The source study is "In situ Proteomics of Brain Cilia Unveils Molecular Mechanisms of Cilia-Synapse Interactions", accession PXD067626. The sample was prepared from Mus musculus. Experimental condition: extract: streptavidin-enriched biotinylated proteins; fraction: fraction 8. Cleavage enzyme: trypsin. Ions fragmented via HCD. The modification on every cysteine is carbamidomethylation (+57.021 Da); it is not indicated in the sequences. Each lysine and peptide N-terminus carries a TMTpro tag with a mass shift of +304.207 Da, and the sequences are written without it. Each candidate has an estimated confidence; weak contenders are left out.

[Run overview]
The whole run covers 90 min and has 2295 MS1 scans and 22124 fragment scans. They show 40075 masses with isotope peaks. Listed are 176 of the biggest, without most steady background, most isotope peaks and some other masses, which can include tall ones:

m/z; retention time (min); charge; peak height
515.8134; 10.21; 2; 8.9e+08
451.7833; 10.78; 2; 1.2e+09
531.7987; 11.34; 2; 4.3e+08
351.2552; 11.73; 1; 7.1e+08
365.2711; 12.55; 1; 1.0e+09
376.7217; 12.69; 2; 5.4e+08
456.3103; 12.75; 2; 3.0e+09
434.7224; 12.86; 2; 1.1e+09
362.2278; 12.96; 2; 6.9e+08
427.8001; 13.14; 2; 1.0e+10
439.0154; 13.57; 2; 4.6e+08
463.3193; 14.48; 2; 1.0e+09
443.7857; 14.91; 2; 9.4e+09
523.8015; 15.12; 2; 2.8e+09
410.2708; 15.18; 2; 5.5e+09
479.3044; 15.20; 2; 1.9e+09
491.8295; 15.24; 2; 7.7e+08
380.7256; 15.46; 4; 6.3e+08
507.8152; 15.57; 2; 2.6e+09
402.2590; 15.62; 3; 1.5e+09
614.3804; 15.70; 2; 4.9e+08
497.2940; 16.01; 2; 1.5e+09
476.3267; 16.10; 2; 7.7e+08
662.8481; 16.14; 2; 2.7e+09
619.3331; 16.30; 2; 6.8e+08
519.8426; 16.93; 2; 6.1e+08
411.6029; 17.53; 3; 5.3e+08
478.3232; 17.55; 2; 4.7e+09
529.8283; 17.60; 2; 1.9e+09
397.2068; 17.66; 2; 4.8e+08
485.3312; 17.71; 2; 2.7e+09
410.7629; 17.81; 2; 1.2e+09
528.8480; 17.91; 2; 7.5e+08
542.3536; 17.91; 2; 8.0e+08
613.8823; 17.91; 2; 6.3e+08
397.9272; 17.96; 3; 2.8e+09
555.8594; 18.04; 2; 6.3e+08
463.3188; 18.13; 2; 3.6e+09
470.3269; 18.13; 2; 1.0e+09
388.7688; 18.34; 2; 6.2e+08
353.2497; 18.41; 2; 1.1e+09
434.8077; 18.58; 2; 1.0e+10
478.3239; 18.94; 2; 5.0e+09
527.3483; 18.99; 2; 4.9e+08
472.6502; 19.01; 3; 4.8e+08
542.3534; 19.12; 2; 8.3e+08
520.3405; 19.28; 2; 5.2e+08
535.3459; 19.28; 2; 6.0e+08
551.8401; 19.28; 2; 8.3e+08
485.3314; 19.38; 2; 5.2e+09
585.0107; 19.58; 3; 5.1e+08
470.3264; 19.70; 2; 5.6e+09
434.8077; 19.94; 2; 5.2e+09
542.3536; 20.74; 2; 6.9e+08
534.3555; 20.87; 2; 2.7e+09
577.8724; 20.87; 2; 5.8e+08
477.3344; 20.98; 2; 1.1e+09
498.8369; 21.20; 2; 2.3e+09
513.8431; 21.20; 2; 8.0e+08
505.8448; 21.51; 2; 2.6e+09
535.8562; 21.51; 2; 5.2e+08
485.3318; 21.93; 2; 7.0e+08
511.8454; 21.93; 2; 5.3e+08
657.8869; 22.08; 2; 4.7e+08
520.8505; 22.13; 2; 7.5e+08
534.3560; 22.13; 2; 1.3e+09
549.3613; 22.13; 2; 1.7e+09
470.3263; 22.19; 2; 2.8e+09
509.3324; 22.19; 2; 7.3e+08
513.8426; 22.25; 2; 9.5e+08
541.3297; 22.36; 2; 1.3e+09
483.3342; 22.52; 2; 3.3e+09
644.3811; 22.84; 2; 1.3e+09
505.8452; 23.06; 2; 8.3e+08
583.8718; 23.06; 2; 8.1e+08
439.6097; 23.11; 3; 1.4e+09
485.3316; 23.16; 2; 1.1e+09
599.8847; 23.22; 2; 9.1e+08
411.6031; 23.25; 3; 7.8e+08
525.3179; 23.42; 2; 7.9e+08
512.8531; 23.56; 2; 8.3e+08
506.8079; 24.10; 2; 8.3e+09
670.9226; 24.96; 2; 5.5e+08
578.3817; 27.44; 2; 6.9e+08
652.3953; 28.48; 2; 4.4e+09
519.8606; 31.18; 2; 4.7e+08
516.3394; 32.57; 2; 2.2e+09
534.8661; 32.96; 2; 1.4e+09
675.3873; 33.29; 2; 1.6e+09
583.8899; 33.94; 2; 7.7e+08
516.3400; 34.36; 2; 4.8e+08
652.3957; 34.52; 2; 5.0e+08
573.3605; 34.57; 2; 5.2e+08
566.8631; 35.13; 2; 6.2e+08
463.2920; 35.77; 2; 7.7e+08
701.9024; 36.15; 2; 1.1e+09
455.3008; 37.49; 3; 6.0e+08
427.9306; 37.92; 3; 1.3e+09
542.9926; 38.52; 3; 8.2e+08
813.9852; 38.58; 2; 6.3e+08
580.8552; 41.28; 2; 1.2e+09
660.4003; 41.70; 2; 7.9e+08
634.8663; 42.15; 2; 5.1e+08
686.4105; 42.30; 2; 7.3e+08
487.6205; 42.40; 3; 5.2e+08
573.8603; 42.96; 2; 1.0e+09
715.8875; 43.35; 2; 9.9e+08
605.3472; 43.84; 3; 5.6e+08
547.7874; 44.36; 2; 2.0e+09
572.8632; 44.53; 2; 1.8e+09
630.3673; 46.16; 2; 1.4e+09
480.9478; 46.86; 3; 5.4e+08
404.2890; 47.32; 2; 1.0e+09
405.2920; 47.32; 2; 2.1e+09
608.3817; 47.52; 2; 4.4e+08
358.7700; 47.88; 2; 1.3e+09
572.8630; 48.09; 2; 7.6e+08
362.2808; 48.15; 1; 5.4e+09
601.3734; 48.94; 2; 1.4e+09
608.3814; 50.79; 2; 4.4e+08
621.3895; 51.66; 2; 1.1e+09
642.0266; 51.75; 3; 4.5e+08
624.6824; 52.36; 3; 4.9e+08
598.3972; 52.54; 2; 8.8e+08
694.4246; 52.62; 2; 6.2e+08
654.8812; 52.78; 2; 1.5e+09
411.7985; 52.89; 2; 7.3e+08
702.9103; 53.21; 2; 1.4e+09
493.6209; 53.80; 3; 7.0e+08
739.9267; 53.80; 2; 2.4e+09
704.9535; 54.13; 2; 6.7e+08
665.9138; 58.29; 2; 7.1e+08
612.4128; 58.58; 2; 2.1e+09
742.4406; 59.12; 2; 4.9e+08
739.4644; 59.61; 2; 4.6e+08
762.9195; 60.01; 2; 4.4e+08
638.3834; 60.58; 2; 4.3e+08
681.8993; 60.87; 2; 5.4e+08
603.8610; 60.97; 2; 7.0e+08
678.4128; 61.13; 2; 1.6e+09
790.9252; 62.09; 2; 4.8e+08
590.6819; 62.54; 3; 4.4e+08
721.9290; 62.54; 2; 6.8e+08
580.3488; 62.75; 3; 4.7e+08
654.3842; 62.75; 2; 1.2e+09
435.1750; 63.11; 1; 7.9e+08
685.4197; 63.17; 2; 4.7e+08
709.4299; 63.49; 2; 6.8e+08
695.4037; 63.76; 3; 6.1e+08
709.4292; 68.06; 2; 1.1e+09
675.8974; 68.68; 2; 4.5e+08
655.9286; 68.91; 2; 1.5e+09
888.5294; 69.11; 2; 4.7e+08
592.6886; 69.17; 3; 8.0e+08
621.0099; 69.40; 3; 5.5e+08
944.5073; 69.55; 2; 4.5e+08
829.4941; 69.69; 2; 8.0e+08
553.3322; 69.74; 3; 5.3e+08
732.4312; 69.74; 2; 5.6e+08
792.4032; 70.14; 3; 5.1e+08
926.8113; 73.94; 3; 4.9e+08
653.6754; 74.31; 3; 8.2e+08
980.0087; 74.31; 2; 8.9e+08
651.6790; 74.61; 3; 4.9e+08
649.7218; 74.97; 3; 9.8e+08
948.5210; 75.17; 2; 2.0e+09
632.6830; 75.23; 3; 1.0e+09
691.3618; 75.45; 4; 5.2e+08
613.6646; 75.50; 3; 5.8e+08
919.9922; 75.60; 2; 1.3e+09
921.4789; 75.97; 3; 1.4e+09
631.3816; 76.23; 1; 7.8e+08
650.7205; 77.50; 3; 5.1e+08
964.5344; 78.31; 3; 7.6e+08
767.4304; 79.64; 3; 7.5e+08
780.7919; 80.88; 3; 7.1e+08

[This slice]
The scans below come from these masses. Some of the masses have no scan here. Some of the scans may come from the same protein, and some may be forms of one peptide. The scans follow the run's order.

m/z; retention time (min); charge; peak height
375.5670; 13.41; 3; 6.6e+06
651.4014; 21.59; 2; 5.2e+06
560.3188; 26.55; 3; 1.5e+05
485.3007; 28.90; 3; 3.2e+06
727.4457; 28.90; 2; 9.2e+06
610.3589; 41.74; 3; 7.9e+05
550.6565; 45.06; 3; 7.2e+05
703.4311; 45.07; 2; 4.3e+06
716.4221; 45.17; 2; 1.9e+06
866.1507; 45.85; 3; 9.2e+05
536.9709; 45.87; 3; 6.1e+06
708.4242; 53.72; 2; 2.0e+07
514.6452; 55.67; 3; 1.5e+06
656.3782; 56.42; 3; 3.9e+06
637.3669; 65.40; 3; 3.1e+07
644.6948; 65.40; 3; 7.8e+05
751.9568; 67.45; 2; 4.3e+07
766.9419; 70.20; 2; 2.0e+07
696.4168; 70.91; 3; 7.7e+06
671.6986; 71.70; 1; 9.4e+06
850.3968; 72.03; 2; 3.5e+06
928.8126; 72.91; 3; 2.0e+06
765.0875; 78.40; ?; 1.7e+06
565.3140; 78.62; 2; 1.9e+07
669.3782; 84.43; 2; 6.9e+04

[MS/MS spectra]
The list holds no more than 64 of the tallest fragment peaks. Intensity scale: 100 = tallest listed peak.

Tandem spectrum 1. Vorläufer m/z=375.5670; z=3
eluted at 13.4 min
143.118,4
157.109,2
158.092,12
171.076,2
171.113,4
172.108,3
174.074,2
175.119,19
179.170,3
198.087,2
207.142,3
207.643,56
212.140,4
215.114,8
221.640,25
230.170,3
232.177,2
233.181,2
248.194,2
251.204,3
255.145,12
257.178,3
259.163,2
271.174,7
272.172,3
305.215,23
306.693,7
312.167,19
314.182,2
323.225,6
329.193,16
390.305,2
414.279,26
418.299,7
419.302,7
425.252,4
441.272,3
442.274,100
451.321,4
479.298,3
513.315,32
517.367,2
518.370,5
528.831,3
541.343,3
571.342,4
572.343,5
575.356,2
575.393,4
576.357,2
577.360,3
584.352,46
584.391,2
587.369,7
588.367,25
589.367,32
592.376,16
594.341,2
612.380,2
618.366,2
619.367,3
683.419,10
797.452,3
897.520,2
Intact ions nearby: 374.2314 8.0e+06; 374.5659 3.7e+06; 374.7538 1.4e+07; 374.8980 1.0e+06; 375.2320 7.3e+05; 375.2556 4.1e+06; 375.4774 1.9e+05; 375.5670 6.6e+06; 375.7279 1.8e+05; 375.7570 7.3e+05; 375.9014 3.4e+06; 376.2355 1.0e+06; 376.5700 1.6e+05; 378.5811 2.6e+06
Interpretation: HVAAIGPR
Conf.: 99%
From: Phosphatidylinositol 4-kinase alpha (Pi4ka, E9Q3L2)
Peaks accounted for:
175.12,y1
272.17,y2
329.19,y3
513.32,y5
584.35,y6
442.27,b1
221.64,b1^2+
541.34,b2
271.17,b2^2+
612.38,b3
306.69,b3^2+
683.42,b4
157.11,y1-H2O
158.09,y1-NH3
255.15,y2-NH3
312.17,y3-NH3
425.25,y4-NH3
414.28,a1
143.12,int VA-CO
171.11,int VA
305.22,intact tag

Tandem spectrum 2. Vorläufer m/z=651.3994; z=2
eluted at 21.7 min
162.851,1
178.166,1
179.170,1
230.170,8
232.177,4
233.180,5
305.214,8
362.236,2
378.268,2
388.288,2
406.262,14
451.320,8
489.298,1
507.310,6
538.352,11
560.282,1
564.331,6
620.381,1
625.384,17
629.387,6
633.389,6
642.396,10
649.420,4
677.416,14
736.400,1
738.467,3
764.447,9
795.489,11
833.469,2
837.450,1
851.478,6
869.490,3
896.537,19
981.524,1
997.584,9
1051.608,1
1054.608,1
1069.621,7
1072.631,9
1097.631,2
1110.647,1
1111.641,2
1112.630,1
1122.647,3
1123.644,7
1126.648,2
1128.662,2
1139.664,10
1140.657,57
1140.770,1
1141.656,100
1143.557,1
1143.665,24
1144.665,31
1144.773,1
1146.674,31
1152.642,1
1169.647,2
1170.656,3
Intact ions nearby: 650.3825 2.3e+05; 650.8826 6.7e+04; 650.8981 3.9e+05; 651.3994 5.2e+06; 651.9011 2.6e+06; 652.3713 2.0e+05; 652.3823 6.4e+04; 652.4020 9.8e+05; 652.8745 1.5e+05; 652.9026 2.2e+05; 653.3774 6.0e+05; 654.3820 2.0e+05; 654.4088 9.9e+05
Interpretation: TTGLSSK
Conf.: 99%
From: Exocyst complex component 5 (Exoc5, Q3TPX4)
Peaks accounted for:
451.32,y1
538.35,y2
625.38,y3
738.47,y4
795.49,y5
896.54,y6
406.26,b1
507.31,b2
564.33,b3
677.42,b4
764.45,b5
851.48,b6
489.30,b2-H2O
833.47,b6-H2O
378.27,a1
649.42,a4
642.40,parent-H2O^2+
305.21,intact tag

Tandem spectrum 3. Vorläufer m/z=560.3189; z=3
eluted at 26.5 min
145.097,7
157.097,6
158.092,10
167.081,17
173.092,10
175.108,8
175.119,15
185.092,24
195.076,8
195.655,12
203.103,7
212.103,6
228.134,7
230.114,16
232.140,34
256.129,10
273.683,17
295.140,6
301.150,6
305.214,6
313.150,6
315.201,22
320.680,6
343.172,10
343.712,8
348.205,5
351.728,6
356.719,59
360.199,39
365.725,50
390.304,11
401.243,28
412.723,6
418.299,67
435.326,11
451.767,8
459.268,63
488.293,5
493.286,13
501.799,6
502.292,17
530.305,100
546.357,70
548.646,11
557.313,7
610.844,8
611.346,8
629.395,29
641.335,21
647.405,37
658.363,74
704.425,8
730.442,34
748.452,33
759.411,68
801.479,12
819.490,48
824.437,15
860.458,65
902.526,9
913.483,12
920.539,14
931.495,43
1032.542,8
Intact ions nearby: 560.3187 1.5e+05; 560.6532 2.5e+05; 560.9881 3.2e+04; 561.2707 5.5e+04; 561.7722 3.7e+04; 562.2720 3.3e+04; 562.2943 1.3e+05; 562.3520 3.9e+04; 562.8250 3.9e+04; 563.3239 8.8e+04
Interpretation: IQTTATTQAVQGR
Conf.: 99%
From: Neurobeachin (Nbea, Q9EPN1)
Peaks accounted for:
175.12,y1
232.14,y2
360.20,y3
459.27,y4
530.31,y5
658.36,y6
759.41,y7
860.46,y8
931.50,y9
1032.54,y10
418.30,b1
546.36,b2
647.41,b3
748.45,b4
819.49,b5
920.54,b6
158.09,y1-NH3
343.17,y3-NH3
641.34,y6-NH3
913.48,y9-H2O
629.40,b3-H2O
730.44,b4-H2O
801.48,b5-H2O
902.53,b6-H2O
390.30,a1
145.10,int TA-CO
173.09,int TA
175.11,int TT-CO
185.09,int TT-H2O
203.10,int TT
212.10,int QT-H2O
228.13,int VQ
230.11,int QT
301.15,int TQA
305.21,intact tag

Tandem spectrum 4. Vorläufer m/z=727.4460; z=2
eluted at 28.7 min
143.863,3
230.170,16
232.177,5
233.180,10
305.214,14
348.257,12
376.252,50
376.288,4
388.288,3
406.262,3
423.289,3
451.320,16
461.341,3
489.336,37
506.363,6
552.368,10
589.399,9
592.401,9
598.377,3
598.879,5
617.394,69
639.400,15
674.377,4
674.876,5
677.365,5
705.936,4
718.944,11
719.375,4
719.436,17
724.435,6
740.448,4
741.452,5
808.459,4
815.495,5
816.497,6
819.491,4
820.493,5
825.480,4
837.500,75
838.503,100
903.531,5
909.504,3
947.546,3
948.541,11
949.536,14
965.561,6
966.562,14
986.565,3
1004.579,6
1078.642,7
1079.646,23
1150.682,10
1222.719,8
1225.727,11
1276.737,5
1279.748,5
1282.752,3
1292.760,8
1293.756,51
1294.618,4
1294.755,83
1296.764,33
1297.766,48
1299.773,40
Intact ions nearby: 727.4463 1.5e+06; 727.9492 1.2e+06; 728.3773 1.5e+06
Interpretation: ALQPTSTK
Conf.: 99%
From: Protein rogdi homolog (Rogdi, Q3TDK6)
Peaks accounted for:
451.32,y1
552.37,y2
639.40,y3
740.45,y4
837.50,y5
965.56,y6
1078.64,y7
376.25,b1
489.34,b2
617.39,b3
815.50,b5
819.49,y5-H2O
947.55,y6-H2O
948.54,y6-NH3
348.26,a1
461.34,a2
589.40,a3
305.21,intact tag

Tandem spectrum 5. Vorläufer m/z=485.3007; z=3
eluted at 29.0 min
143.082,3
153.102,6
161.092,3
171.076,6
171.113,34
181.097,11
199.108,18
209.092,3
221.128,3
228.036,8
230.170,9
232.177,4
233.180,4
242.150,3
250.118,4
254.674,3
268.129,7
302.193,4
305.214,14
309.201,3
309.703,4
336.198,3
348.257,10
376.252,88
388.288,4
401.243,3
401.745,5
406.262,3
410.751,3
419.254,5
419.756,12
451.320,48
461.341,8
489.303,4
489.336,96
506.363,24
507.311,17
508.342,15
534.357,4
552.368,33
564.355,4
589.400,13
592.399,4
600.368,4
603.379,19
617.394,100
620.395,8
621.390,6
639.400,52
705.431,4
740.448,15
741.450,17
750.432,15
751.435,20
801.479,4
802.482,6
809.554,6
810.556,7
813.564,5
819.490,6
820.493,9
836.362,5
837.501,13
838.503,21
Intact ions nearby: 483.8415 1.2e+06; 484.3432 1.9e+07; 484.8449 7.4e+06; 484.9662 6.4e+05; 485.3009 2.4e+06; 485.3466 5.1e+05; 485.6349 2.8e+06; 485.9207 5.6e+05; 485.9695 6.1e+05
The same neutral mass as scan 4, at another charge and at about the same time. Shared peaks include scan 4's b1, b2, b3, y1, y2, y3, y4 and y5.
Interpretation: ALQPTSTK
Conf.: 99%
From: Protein rogdi homolog (Rogdi, Q3TDK6)
Peaks accounted for:
451.32,y1
552.37,y2
639.40,y3
740.45,y4
837.50,y5
419.25,y5^2+
376.25,b1
489.34,b2
617.39,b3
534.36,y2-H2O
621.39,y3-H2O
819.49,y5-H2O
600.37,b3-NH3
348.26,a1
461.34,a2
589.40,a3
171.11,int PT-CO
181.10,int PT-H2O
199.11,int PT
242.15,int LQ
305.21,intact tag

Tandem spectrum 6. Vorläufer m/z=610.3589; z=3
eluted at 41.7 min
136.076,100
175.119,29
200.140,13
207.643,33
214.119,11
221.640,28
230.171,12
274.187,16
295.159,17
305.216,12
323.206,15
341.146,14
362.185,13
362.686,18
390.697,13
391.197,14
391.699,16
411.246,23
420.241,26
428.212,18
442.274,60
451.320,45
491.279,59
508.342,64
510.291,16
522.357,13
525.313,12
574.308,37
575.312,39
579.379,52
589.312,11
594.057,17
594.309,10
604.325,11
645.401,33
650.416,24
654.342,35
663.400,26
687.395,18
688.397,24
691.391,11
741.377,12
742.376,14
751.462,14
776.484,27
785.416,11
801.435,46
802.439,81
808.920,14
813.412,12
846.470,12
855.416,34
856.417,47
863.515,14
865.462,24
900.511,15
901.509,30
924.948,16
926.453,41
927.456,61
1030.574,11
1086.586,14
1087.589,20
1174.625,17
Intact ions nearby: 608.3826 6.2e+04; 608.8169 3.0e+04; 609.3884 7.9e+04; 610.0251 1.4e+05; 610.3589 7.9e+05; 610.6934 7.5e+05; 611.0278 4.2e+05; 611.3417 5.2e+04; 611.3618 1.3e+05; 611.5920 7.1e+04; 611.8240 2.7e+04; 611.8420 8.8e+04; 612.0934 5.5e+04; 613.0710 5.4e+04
Interpretation: TISGLSSQTAGAK
Conf.: 90%
From: Neurobeachin (Nbea, Q9EPN1)
Peaks accounted for:
451.32,y1
522.36,y2
579.38,y3
650.42,y4
751.46,y5
663.40,b4
776.48,b5
863.52,b6
305.22,intact tag

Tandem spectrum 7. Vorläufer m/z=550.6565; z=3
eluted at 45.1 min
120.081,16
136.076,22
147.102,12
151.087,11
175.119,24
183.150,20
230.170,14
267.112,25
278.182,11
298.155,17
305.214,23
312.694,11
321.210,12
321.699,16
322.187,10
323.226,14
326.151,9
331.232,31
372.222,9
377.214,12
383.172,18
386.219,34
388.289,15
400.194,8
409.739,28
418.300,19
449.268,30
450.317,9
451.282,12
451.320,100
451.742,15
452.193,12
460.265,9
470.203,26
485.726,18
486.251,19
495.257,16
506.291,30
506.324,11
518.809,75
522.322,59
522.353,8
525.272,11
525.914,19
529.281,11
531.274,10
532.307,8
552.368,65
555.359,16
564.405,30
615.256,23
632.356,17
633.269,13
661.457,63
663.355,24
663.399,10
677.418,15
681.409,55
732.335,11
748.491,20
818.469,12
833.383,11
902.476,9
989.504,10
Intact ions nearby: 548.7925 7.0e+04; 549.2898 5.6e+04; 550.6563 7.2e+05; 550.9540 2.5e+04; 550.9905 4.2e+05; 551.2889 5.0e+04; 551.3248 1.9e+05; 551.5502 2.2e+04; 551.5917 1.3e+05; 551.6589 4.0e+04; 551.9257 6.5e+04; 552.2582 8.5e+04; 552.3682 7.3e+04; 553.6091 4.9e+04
Interpretation: IHSEMSPLK
Conf.: 99%
From: Phosphatidylinositol 4-kinase alpha (Pi4ka, E9Q3L2)
Peaks accounted for:
451.32,y1
564.41,y2
661.46,y3
331.23,y3^2+
748.49,y4
418.30,b1
555.36,b2
278.18,b2^2+
321.70,b3^2+
386.22,b4^2+
902.48,b5
451.74,b5^2+
989.50,b6
495.26,b6^2+
312.69,b3-H2O^2+
377.21,b4-H2O^2+
486.25,b6-H2O^2+
305.21,intact tag

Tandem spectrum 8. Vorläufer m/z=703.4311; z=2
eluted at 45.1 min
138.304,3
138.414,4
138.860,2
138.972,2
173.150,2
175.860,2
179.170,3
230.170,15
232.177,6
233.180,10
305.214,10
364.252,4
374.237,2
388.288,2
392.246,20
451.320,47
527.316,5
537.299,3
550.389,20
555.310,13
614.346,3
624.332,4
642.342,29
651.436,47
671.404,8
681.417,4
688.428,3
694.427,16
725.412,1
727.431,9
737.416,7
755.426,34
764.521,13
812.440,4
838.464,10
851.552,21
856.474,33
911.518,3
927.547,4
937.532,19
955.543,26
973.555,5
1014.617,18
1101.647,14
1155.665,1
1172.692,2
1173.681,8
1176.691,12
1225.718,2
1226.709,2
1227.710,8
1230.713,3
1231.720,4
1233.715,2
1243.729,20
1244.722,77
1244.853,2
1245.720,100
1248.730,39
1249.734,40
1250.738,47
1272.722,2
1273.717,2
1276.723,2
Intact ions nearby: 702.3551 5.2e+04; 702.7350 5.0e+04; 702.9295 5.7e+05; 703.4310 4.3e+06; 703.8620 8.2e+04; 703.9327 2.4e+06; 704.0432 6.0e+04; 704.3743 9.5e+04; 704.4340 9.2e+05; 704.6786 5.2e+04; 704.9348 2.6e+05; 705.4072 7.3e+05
Interpretation: SYSITVK
Conf.: 99%
From: Neurobeachin (Nbea, Q9EPN1)
Peaks accounted for:
451.32,y1
550.39,y2
651.44,y3
764.52,y4
851.55,y5
1014.62,y6
392.25,b1
555.31,b2
642.34,b3
755.43,b4
856.47,b5
955.54,b6
537.30,b2-H2O
624.33,b3-H2O
737.42,b4-H2O
838.46,b5-H2O
937.53,b6-H2O
364.25,a1
527.32,a2
614.35,a3
727.43,a4
927.55,a6
694.43,parent-H2O^2+
305.21,intact tag

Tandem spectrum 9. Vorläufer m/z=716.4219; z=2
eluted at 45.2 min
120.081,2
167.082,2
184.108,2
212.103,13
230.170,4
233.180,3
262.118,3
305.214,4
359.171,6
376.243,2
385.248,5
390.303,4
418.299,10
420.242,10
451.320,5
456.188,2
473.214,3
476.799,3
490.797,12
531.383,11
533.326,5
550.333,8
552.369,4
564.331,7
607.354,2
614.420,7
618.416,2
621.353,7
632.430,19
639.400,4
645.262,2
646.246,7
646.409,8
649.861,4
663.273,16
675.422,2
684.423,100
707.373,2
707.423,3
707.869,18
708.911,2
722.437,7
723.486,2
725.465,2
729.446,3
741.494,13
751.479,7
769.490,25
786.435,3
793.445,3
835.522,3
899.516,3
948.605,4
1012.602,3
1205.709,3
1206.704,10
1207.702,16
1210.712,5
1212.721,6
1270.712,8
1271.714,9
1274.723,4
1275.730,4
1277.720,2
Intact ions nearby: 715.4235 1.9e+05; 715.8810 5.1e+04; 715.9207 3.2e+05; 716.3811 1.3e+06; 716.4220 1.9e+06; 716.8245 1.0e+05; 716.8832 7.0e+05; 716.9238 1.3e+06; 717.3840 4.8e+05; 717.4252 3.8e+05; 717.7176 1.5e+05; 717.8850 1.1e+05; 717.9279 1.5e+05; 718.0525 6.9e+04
Interpretation: DLLM[+15.9949]STK
Conf.: 90%
From: Neurobeachin (Nbea, Q9EPN1)
Peaks accounted for:
451.32,y1
552.37,y2
639.40,y3
786.44,y4
899.52,y5
1012.60,y6
420.24,b1
533.33,b2
646.41,b3
793.45,b4
722.44,y4-CH4SO
835.52,y5-CH4SO
948.61,y6-CH4SO
729.45,b4-CH4SO
618.42,a3
684.42,parent-CH4SO^2+
707.42,parent-H2O^2+
305.21,intact tag

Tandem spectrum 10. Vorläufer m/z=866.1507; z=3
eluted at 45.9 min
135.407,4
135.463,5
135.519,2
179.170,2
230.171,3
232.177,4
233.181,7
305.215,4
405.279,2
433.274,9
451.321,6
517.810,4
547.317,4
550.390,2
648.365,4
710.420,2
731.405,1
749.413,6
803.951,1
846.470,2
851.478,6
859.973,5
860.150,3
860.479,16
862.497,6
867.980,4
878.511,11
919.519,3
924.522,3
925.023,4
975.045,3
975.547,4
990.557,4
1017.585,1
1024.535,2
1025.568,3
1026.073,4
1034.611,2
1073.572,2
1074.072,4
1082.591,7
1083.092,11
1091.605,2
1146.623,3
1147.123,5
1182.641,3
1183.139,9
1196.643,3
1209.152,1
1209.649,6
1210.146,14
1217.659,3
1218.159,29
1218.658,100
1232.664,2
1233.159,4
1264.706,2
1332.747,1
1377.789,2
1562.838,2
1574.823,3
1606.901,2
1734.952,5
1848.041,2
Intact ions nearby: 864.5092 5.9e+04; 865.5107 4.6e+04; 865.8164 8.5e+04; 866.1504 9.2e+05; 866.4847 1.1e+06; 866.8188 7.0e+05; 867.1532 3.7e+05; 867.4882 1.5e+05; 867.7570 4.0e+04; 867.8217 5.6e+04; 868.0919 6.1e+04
Interpretation: QNTTLGATQLTERPACVK
Conf.: 99%
From: Phosphatidylinositol 4-kinase alpha (Pi4ka, E9Q3L2)
Peaks accounted for:
451.32,y1
550.39,y2
710.42,y3
878.51,y5
1034.61,y6
517.81,y6^2+
1264.71,y8
1377.79,y9
1606.90,y11
803.95,y11^2+
1734.95,y13
867.98,y13^2+
1848.04,y14
924.52,y14^2+
975.05,y15^2+
1025.57,y16^2+
1082.59,y17^2+
433.27,b1
547.32,b2
648.37,b3
749.41,b4
862.50,b5
919.52,b6
990.56,b7
1091.61,b8
1332.75,b10
1562.84,b12
859.97,b13^2+
1073.57,b17^2+
1017.59,y6-NH3
1146.62,y7-NH3
1074.07,y17-NH3^2+
731.41,b4-H2O
405.28,a1
860.15,parent-H2O^3+
860.48,parent-NH3^3+
305.22,intact tag
925.02,y14^2+ isotope
975.55,y15^2+ isotope
1026.07,y16^2+ isotope
1083.09,y17^2+ isotope

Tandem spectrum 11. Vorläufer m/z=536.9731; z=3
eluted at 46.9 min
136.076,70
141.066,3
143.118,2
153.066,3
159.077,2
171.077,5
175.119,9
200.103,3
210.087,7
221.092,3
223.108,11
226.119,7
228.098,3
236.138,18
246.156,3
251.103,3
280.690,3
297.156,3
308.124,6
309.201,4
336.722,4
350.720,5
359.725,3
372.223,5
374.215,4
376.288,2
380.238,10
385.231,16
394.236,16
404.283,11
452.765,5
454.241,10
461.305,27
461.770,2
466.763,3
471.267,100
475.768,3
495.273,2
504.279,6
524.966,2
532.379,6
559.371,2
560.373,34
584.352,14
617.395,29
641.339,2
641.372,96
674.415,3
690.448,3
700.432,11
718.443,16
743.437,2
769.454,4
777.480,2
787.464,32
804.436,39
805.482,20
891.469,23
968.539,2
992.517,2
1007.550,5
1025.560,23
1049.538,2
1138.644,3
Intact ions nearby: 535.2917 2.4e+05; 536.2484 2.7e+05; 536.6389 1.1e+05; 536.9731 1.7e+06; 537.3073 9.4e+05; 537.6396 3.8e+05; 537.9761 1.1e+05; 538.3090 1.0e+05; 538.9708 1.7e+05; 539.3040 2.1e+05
Interpretation: VGVGTSYGLPQAR
Conf.: 99%
From: Neurobeachin (Nbea, Q9EPN1)
Peaks accounted for:
175.12,y1
246.16,y2
374.22,y3
471.27,y4
236.14,y4^2+
584.35,y5
641.37,y6
804.44,y7
891.47,y8
992.52,y9
1049.54,y10
404.28,b1
461.31,b2
560.37,b3
617.40,b4
718.44,b5
805.48,b6
968.54,b7
1025.56,b8
1138.64,b9
454.24,y4-NH3
700.43,b5-H2O
787.46,b6-H2O
1007.55,b8-H2O
376.29,a1
532.38,a3
690.45,a5
777.48,a6
141.07,int GT-H2O
159.08,int GT
200.10,int QA
221.09,int YG
223.11,int SY-CO
226.12,int PQ
251.10,int SY
297.16,int PQA
308.12,int SYG
136.08,imm. Y

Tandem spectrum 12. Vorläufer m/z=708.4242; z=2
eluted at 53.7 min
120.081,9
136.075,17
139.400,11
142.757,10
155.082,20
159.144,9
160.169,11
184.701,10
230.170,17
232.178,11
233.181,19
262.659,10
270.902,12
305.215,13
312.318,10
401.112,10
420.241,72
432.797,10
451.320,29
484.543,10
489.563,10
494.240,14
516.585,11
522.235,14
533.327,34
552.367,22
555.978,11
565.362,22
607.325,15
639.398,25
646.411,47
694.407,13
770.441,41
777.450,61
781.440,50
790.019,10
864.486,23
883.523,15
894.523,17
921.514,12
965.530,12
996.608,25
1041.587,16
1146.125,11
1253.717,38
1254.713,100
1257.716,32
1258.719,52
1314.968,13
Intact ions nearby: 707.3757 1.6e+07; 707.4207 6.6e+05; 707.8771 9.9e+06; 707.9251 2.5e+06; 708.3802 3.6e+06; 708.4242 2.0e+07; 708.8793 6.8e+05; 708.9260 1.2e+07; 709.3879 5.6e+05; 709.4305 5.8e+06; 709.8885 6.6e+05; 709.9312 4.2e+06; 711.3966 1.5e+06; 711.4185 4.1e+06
Relative to scan 9, this peptide measures about 16.00 Da lighter. The peaks in common include scan 9's b1, b2, b3, y1, y2 and y3. Shifted by that mass: that scan's b4 to 777.45, y4 to 770.44, y5 to 883.52, y6 to 996.61.
Interpretation: DLLMSTK
Conf.: 99%
From: Neurobeachin (Nbea, Q9EPN1)
Peaks accounted for:
451.32,y1
552.37,y2
639.40,y3
770.44,y4
883.52,y5
996.61,y6
420.24,b1
533.33,b2
646.41,b3
777.45,b4
864.49,b5
965.53,b6
305.22,intact tag

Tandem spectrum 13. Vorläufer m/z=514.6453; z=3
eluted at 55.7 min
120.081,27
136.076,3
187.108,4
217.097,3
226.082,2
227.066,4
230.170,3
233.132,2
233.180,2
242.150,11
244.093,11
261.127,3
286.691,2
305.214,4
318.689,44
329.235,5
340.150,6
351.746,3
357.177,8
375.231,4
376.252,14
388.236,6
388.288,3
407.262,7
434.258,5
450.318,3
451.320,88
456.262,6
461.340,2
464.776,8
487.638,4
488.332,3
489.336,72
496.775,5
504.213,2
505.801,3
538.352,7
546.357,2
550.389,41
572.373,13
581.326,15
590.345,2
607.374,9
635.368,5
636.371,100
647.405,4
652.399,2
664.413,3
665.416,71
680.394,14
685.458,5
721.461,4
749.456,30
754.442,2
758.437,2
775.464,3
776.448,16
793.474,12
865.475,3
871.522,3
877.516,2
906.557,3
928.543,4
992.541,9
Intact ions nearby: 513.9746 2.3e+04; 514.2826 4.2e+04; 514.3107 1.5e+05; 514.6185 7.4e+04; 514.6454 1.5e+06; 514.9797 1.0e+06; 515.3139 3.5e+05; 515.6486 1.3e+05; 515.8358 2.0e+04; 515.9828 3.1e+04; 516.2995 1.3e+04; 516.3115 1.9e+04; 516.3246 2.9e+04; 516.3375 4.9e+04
Interpretation: ALM[+15.9949]LQDVK
Conf.: 99%
From: Neurobeachin (Nbea, Q9EPN1) (or a close relative)
Peaks accounted for:
451.32,y1
550.39,y2
665.42,y3
793.47,y4
906.56,y5
376.25,b1
489.34,b2
636.37,b3
749.46,b4
877.52,b5
992.54,b6
647.41,y3-H2O
775.46,y4-H2O
776.45,y4-NH3
388.24,y4-H2O^2+
572.37,b3-CH4SO
685.46,b4-CH4SO
928.54,b6-CH4SO
461.34,a2
721.46,a4
233.13,int LM[+15.9949]-CO
242.15,int LQ
244.09,int QD
261.13,int LM[+15.9949]
357.18,int LQD
504.21,int M[+15.9949]LQD
305.21,intact tag

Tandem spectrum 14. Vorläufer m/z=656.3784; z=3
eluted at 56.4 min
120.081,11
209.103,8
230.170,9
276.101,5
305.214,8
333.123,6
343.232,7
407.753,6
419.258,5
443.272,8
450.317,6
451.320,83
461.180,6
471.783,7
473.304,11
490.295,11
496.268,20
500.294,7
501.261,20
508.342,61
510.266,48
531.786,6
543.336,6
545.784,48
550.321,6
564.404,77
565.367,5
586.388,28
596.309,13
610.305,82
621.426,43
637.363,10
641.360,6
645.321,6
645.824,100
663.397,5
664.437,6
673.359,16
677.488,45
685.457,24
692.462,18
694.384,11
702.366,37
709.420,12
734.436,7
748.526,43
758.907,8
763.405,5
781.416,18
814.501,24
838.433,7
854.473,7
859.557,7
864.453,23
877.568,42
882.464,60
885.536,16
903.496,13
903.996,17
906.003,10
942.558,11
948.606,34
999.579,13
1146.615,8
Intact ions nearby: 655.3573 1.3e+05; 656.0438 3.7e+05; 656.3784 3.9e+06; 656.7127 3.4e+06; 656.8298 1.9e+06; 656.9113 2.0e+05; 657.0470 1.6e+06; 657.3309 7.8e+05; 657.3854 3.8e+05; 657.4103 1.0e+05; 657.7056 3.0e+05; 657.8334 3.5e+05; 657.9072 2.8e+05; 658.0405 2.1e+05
Interpretation: NAFGSTHAEALLK
Conf.: 99%
From: Neurobeachin (Nbea, Q9EPN1)
Peaks accounted for:
451.32,y1
564.40,y2
677.49,y3
748.53,y4
877.57,y5
948.61,y6
543.34,y7^2+
419.26,b1
490.30,b2
637.36,b3
694.38,b4
781.42,b5
882.46,b6
510.27,b7^2+
545.78,b8^2+
610.31,b9^2+
645.82,b10^2+
702.37,b11^2+
758.91,b12^2+
859.56,y5-H2O
763.41,b5-H2O
864.45,b6-H2O
501.26,b7-H2O^2+
854.47,a6
209.10,int HA
120.08,imm. F
305.21,intact tag

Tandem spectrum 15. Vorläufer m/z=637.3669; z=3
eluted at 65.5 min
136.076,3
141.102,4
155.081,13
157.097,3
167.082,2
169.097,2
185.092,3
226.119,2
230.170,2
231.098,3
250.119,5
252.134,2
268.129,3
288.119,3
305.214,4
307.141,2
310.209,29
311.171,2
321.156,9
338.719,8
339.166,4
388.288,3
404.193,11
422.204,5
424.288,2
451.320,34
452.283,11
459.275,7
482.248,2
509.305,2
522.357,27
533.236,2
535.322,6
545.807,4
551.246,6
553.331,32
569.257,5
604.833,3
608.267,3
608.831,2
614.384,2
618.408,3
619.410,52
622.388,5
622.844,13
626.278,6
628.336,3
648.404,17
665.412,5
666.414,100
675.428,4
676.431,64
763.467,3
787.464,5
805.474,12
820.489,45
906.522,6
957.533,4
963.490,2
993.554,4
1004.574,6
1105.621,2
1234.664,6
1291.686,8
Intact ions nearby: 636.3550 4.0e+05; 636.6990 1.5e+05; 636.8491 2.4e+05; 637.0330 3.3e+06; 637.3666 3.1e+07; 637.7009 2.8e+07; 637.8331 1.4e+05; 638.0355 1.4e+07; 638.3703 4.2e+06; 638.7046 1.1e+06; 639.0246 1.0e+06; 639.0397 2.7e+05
Interpretation: FTLPGPSTEGPAK
Conf.: 99%
From: Protein rogdi homolog (Rogdi, Q3TDK6)
Peaks accounted for:
451.32,y1
522.36,y2
619.41,y3
310.21,y3^2+
676.43,y4
338.72,y4^2+
805.47,y5
906.52,y6
993.55,y7
545.81,y8^2+
622.84,y10^2+
452.28,b1
553.33,b2
666.41,b3
763.47,b4
820.49,b5
1004.57,b7
1105.62,b8
1234.66,b9
1291.69,b10
787.46,y5-H2O
535.32,b2-H2O
648.40,b3-H2O
424.29,a1
141.10,int PA-CO
155.08,int PG
157.10,int PS-CO
167.08,int PS-H2O
169.10,int PA
185.09,int PS
226.12,int GPA
231.10,int TE
252.13,int PGP
288.12,int TEG
339.17,int PGPS
569.26,int PGPSTE
305.21,intact tag

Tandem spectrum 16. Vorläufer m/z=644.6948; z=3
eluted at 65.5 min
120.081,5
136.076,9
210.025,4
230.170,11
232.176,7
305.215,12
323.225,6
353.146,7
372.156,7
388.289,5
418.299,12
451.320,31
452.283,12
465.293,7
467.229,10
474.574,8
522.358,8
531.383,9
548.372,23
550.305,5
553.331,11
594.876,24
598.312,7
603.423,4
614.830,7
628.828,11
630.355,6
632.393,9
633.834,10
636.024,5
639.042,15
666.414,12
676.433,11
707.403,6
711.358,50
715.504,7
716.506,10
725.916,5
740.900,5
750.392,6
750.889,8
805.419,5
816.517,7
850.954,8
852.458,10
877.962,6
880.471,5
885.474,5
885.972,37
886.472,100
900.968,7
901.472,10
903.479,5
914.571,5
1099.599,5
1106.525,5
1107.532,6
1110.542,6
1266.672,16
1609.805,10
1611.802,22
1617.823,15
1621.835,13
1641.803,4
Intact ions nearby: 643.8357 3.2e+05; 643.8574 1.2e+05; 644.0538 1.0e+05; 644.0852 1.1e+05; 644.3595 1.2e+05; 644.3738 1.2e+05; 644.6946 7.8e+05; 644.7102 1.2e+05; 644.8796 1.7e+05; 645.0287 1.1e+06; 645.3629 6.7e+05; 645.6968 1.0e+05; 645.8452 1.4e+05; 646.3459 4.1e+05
Compared with scan 15, this peptide measures about 21.98 Da heavier. Shared peaks include that scan's b1, b2, b3, y1, y2 and y4. Shifted by that mass, divided by the ion's charge: that scan's y10^2+ to 633.83.
Interpretation: FTLPGPSTEGPAK with a sodium ion in place of a proton (+21.982 Da) (unlocalised)
Conf.: 90%
From: Protein rogdi homolog (Rogdi, Q3TDK6)
Peaks accounted for:
451.32,y1
522.36,y2
676.43,y4
1266.67,y10
633.83,y10^2+
740.90,y12^2+
452.28,b1
553.33,b2
666.41,b3
120.08,imm. F
305.22,intact tag

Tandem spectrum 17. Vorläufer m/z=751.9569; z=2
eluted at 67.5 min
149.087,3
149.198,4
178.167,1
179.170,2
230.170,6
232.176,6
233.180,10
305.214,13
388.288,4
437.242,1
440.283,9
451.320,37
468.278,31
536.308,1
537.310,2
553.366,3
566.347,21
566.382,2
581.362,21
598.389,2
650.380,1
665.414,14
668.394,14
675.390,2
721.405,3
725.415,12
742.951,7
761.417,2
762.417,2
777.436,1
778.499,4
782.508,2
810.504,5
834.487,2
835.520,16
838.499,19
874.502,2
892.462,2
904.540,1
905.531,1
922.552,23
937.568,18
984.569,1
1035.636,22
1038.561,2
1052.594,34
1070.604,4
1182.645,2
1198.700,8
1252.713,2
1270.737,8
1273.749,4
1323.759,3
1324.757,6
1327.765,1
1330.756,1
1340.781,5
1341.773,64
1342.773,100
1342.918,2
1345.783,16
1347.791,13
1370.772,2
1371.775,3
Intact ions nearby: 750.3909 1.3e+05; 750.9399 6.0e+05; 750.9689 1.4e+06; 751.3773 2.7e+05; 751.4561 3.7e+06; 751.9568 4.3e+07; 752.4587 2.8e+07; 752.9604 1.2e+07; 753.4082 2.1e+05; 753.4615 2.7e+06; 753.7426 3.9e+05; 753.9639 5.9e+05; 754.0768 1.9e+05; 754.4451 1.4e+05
Interpretation: YLSGLVDK
Conf.: 99%
From: Phosphatidylinositol 4-kinase alpha (Pi4ka, E9Q3L2)
Peaks accounted for:
451.32,y1
566.35,y2
665.41,y3
778.50,y4
835.52,y5
922.55,y6
1035.64,y7
468.28,b1
581.36,b2
668.39,b3
725.42,b4
838.50,b5
937.57,b6
1052.59,b7
904.54,y6-H2O
905.53,y6-NH3
650.38,b3-H2O
440.28,a1
553.37,a2
810.50,a5
742.95,parent-H2O^2+
305.21,intact tag

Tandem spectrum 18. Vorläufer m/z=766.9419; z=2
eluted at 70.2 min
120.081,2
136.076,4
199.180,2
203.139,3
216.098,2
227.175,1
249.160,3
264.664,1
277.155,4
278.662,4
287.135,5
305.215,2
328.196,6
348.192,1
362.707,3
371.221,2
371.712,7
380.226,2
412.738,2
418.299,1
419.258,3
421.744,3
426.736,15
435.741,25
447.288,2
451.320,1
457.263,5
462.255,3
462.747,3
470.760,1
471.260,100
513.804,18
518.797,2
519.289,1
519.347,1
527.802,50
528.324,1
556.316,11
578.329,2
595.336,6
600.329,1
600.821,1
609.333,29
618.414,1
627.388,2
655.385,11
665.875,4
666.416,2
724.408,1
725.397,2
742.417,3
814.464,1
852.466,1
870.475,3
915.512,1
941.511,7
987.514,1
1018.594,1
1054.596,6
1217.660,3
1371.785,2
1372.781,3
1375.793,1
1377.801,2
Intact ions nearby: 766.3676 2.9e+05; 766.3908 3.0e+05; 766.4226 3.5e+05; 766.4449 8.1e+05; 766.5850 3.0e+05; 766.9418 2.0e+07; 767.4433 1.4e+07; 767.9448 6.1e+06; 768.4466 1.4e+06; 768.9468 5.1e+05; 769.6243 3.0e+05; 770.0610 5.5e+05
Interpretation: NHVSQAIYLLA
Conf.: 99%
From: Protein rogdi homolog (Rogdi, Q3TDK6)
Peaks accounted for:
203.14,y2
419.26,b1
556.32,b2
655.39,b3
742.42,b4
870.48,b5
435.74,b5^2+
941.51,b6
471.26,b6^2+
1054.60,b7
527.80,b7^2+
1217.66,b8
609.33,b8^2+
665.88,b9^2+
724.41,b4-H2O
725.40,b4-NH3
852.47,b5-H2O
426.74,b5-H2O^2+
462.26,b6-H2O^2+
462.75,b6-NH3^2+
518.80,b7-H2O^2+
519.29,b7-NH3^2+
600.33,b8-H2O^2+
600.82,b8-NH3^2+
528.32,a2
627.39,a3
199.18,int LL-CO
216.10,int SQ
227.18,int LL
249.16,int IY-CO
277.16,int IY
287.14,int SQA
348.19,int AIY
136.08,imm. Y
305.22,intact tag

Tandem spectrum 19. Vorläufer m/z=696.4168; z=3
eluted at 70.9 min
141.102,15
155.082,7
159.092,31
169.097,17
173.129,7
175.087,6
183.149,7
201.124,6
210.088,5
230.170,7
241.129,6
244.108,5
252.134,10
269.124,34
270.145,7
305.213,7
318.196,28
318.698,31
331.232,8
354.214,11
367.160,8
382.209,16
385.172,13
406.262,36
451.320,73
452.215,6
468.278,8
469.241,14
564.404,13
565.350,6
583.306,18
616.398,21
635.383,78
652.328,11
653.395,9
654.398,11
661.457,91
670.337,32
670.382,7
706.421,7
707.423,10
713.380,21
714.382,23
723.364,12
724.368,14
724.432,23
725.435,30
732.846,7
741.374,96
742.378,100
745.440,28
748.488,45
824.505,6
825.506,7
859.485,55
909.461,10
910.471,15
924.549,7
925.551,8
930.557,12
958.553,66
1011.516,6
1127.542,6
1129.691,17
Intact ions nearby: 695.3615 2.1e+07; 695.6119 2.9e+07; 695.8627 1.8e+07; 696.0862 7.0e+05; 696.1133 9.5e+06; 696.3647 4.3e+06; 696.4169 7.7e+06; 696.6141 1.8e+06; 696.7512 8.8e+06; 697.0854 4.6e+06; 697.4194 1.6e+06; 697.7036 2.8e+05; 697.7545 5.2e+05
Interpretation: TPLENVPGNLSPIK
Conf.: 99%
From: Neurobeachin (Nbea, Q9EPN1)
Peaks accounted for:
451.32,y1
564.40,y2
661.46,y3
331.23,y3^2+
748.49,y4
1129.69,y8
565.35,y8^2+
406.26,b1
616.40,b3
745.44,b4
859.49,b5
958.55,b6
930.56,a6
269.12,int PGN
382.21,int PGNL
469.24,int PGNLS
305.21,intact tag

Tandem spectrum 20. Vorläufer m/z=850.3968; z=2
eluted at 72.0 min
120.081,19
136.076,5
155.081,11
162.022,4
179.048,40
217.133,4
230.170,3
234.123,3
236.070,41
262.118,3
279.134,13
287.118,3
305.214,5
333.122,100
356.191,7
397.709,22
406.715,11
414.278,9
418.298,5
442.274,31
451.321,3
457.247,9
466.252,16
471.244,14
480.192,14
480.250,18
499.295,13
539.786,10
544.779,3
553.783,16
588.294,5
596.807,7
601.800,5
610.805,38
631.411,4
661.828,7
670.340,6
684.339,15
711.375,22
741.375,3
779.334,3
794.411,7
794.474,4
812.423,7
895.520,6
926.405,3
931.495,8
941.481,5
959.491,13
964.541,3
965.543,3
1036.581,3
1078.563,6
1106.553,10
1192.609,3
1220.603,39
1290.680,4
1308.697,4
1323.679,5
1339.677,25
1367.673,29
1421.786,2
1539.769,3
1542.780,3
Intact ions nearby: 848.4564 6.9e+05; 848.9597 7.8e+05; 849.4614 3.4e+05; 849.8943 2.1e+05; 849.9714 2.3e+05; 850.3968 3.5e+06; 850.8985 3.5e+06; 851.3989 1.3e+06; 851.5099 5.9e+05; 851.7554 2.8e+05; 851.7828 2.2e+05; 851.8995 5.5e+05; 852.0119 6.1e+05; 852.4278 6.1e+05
Interpretation: HGPDTFFNFPGC
Conf.: 99%
From: Neurobeachin (Nbea, Q9EPN1)
Peaks accounted for:
179.05,y1
236.07,y2
333.12,y3
480.19,y4
442.27,b1
499.30,b2
711.38,b4
812.42,b5
959.49,b6
480.25,b6^2+
1106.55,b7
553.78,b7^2+
1220.60,b8
610.81,b8^2+
1367.67,b9
684.34,b9^2+
794.41,b5-H2O
941.48,b6-H2O
471.24,b6-H2O^2+
544.78,b7-H2O^2+
601.80,b8-H2O^2+
414.28,a1
931.50,a6
1078.56,a7
1192.61,a8
1339.68,a9
155.08,int GP
234.12,int FN-CO
262.12,int FN
120.08,imm. F
305.21,intact tag

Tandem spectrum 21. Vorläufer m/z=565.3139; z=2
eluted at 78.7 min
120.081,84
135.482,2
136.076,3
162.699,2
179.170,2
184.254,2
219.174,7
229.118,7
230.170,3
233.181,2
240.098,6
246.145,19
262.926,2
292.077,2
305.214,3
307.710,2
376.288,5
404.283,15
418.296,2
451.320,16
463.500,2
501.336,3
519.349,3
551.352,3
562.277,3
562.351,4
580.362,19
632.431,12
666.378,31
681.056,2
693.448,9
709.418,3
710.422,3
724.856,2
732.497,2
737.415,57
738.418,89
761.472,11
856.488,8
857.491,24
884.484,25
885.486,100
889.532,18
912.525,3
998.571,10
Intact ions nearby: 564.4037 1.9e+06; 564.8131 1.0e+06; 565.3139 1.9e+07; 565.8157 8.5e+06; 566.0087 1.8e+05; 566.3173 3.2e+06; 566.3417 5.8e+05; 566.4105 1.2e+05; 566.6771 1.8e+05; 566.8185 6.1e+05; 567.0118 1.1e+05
Interpretation: VFDAFLN
Conf.: 95%
From: Phosphatidylinositol 4-kinase alpha (Pi4ka, E9Q3L2)
Peaks accounted for:
246.15,y2
404.28,b1
551.35,b2
666.38,b3
737.42,b4
884.48,b5
229.12,y2-NH3
376.29,a1
709.42,a4
856.49,a5
120.08,imm. F
305.21,intact tag

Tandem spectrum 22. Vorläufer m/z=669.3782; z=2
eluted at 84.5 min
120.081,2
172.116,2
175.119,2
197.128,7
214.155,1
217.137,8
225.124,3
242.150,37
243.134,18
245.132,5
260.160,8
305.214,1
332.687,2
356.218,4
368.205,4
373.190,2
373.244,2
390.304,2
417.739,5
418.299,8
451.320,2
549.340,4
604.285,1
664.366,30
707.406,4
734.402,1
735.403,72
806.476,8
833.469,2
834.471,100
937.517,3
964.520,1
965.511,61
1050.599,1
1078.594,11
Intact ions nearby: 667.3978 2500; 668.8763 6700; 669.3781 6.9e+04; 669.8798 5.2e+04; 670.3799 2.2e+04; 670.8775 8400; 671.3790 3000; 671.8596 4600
Interpretation: LMDAVMLQL
Conf.: 99%
From: Protein rogdi homolog (Rogdi, Q3TDK6)
Peaks accounted for:
260.16,y2
373.24,y3
418.30,b1
549.34,b2
664.37,b3
735.40,b4
834.47,b5
965.51,b6
1078.59,b7
242.15,y2-H2O
243.13,y2-NH3
356.22,y3-NH3
390.30,a1
707.41,a4
806.48,a5
937.52,a6
1050.60,a7
217.14,int ML-CO
245.13,int ML
373.19,int MLQ
305.21,intact tag

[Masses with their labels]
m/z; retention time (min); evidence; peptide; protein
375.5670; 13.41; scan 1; HVAAIGPR; Pi4ka
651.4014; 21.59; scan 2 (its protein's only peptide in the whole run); TTGLSSK; Exoc5 (rests on one peptide)
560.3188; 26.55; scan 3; IQTTATTQAVQGR; Nbea
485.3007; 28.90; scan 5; ALQPTSTK; Rogdi
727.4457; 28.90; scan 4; ALQPTSTK; Rogdi
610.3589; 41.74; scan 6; TISGLSSQTAGAK; Nbea
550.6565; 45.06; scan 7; IHSEMSPLK; Pi4ka
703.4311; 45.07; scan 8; SYSITVK; Nbea
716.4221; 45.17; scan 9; DLLM[+15.9949]STK; Nbea
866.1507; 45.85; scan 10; QNTTLGATQLTERPACVK; Pi4ka
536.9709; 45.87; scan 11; VGVGTSYGLPQAR; Nbea
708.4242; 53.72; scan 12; DLLMSTK; Nbea
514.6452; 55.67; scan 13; ALM[+15.9949]LQDVK; Nbea (or a close relative)
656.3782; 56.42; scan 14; NAFGSTHAEALLK; Nbea
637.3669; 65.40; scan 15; FTLPGPSTEGPAK; Rogdi
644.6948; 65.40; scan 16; FTLPGPSTEGPAK with a sodium ion in place of a proton (+21.982 Da); the site is not settled; Rogdi
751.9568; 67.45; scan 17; YLSGLVDK; Pi4ka
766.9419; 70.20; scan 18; NHVSQAIYLLA; Rogdi
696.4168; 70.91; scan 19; TPLENVPGNLSPIK; Nbea
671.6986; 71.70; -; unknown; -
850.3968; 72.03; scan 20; HGPDTFFNFPGC; Nbea
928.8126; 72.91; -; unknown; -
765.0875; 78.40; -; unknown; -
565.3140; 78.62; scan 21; VFDAFLN; Pi4ka
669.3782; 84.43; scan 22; LMDAVMLQL; Rogdi

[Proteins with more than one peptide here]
- Scans 1, 7, 10, 17 and 21: 5 peptides of Phosphatidylinositol 4-kinase alpha (Pi4ka, E9Q3L2). These scans cover residues 427-435, 946-952, 992-999, 1119-1136 and 1345-1352 of its 2105 residues.
- Scans 3, 6, 8, 9, 11, 12, 13, 14, 19 and 20: 9 peptides of Neurobeachin (Nbea, Q9EPN1). These scans cover residues 177-183, 217-228, 465-472, 973-985, 1016-1022, 1270-1282, 1509-1522, 2074-2086 and 2247-2259 of its 2936 residues. 1 of the peptides could also come from a close relative.
- Scans 4, 5, 15, 16, 18 and 22: 4 peptides of Protein rogdi homolog (Rogdi, Q3TDK6). These scans cover residues 45-57, 118-128, 145-153 and 208-215 of its 287 residues.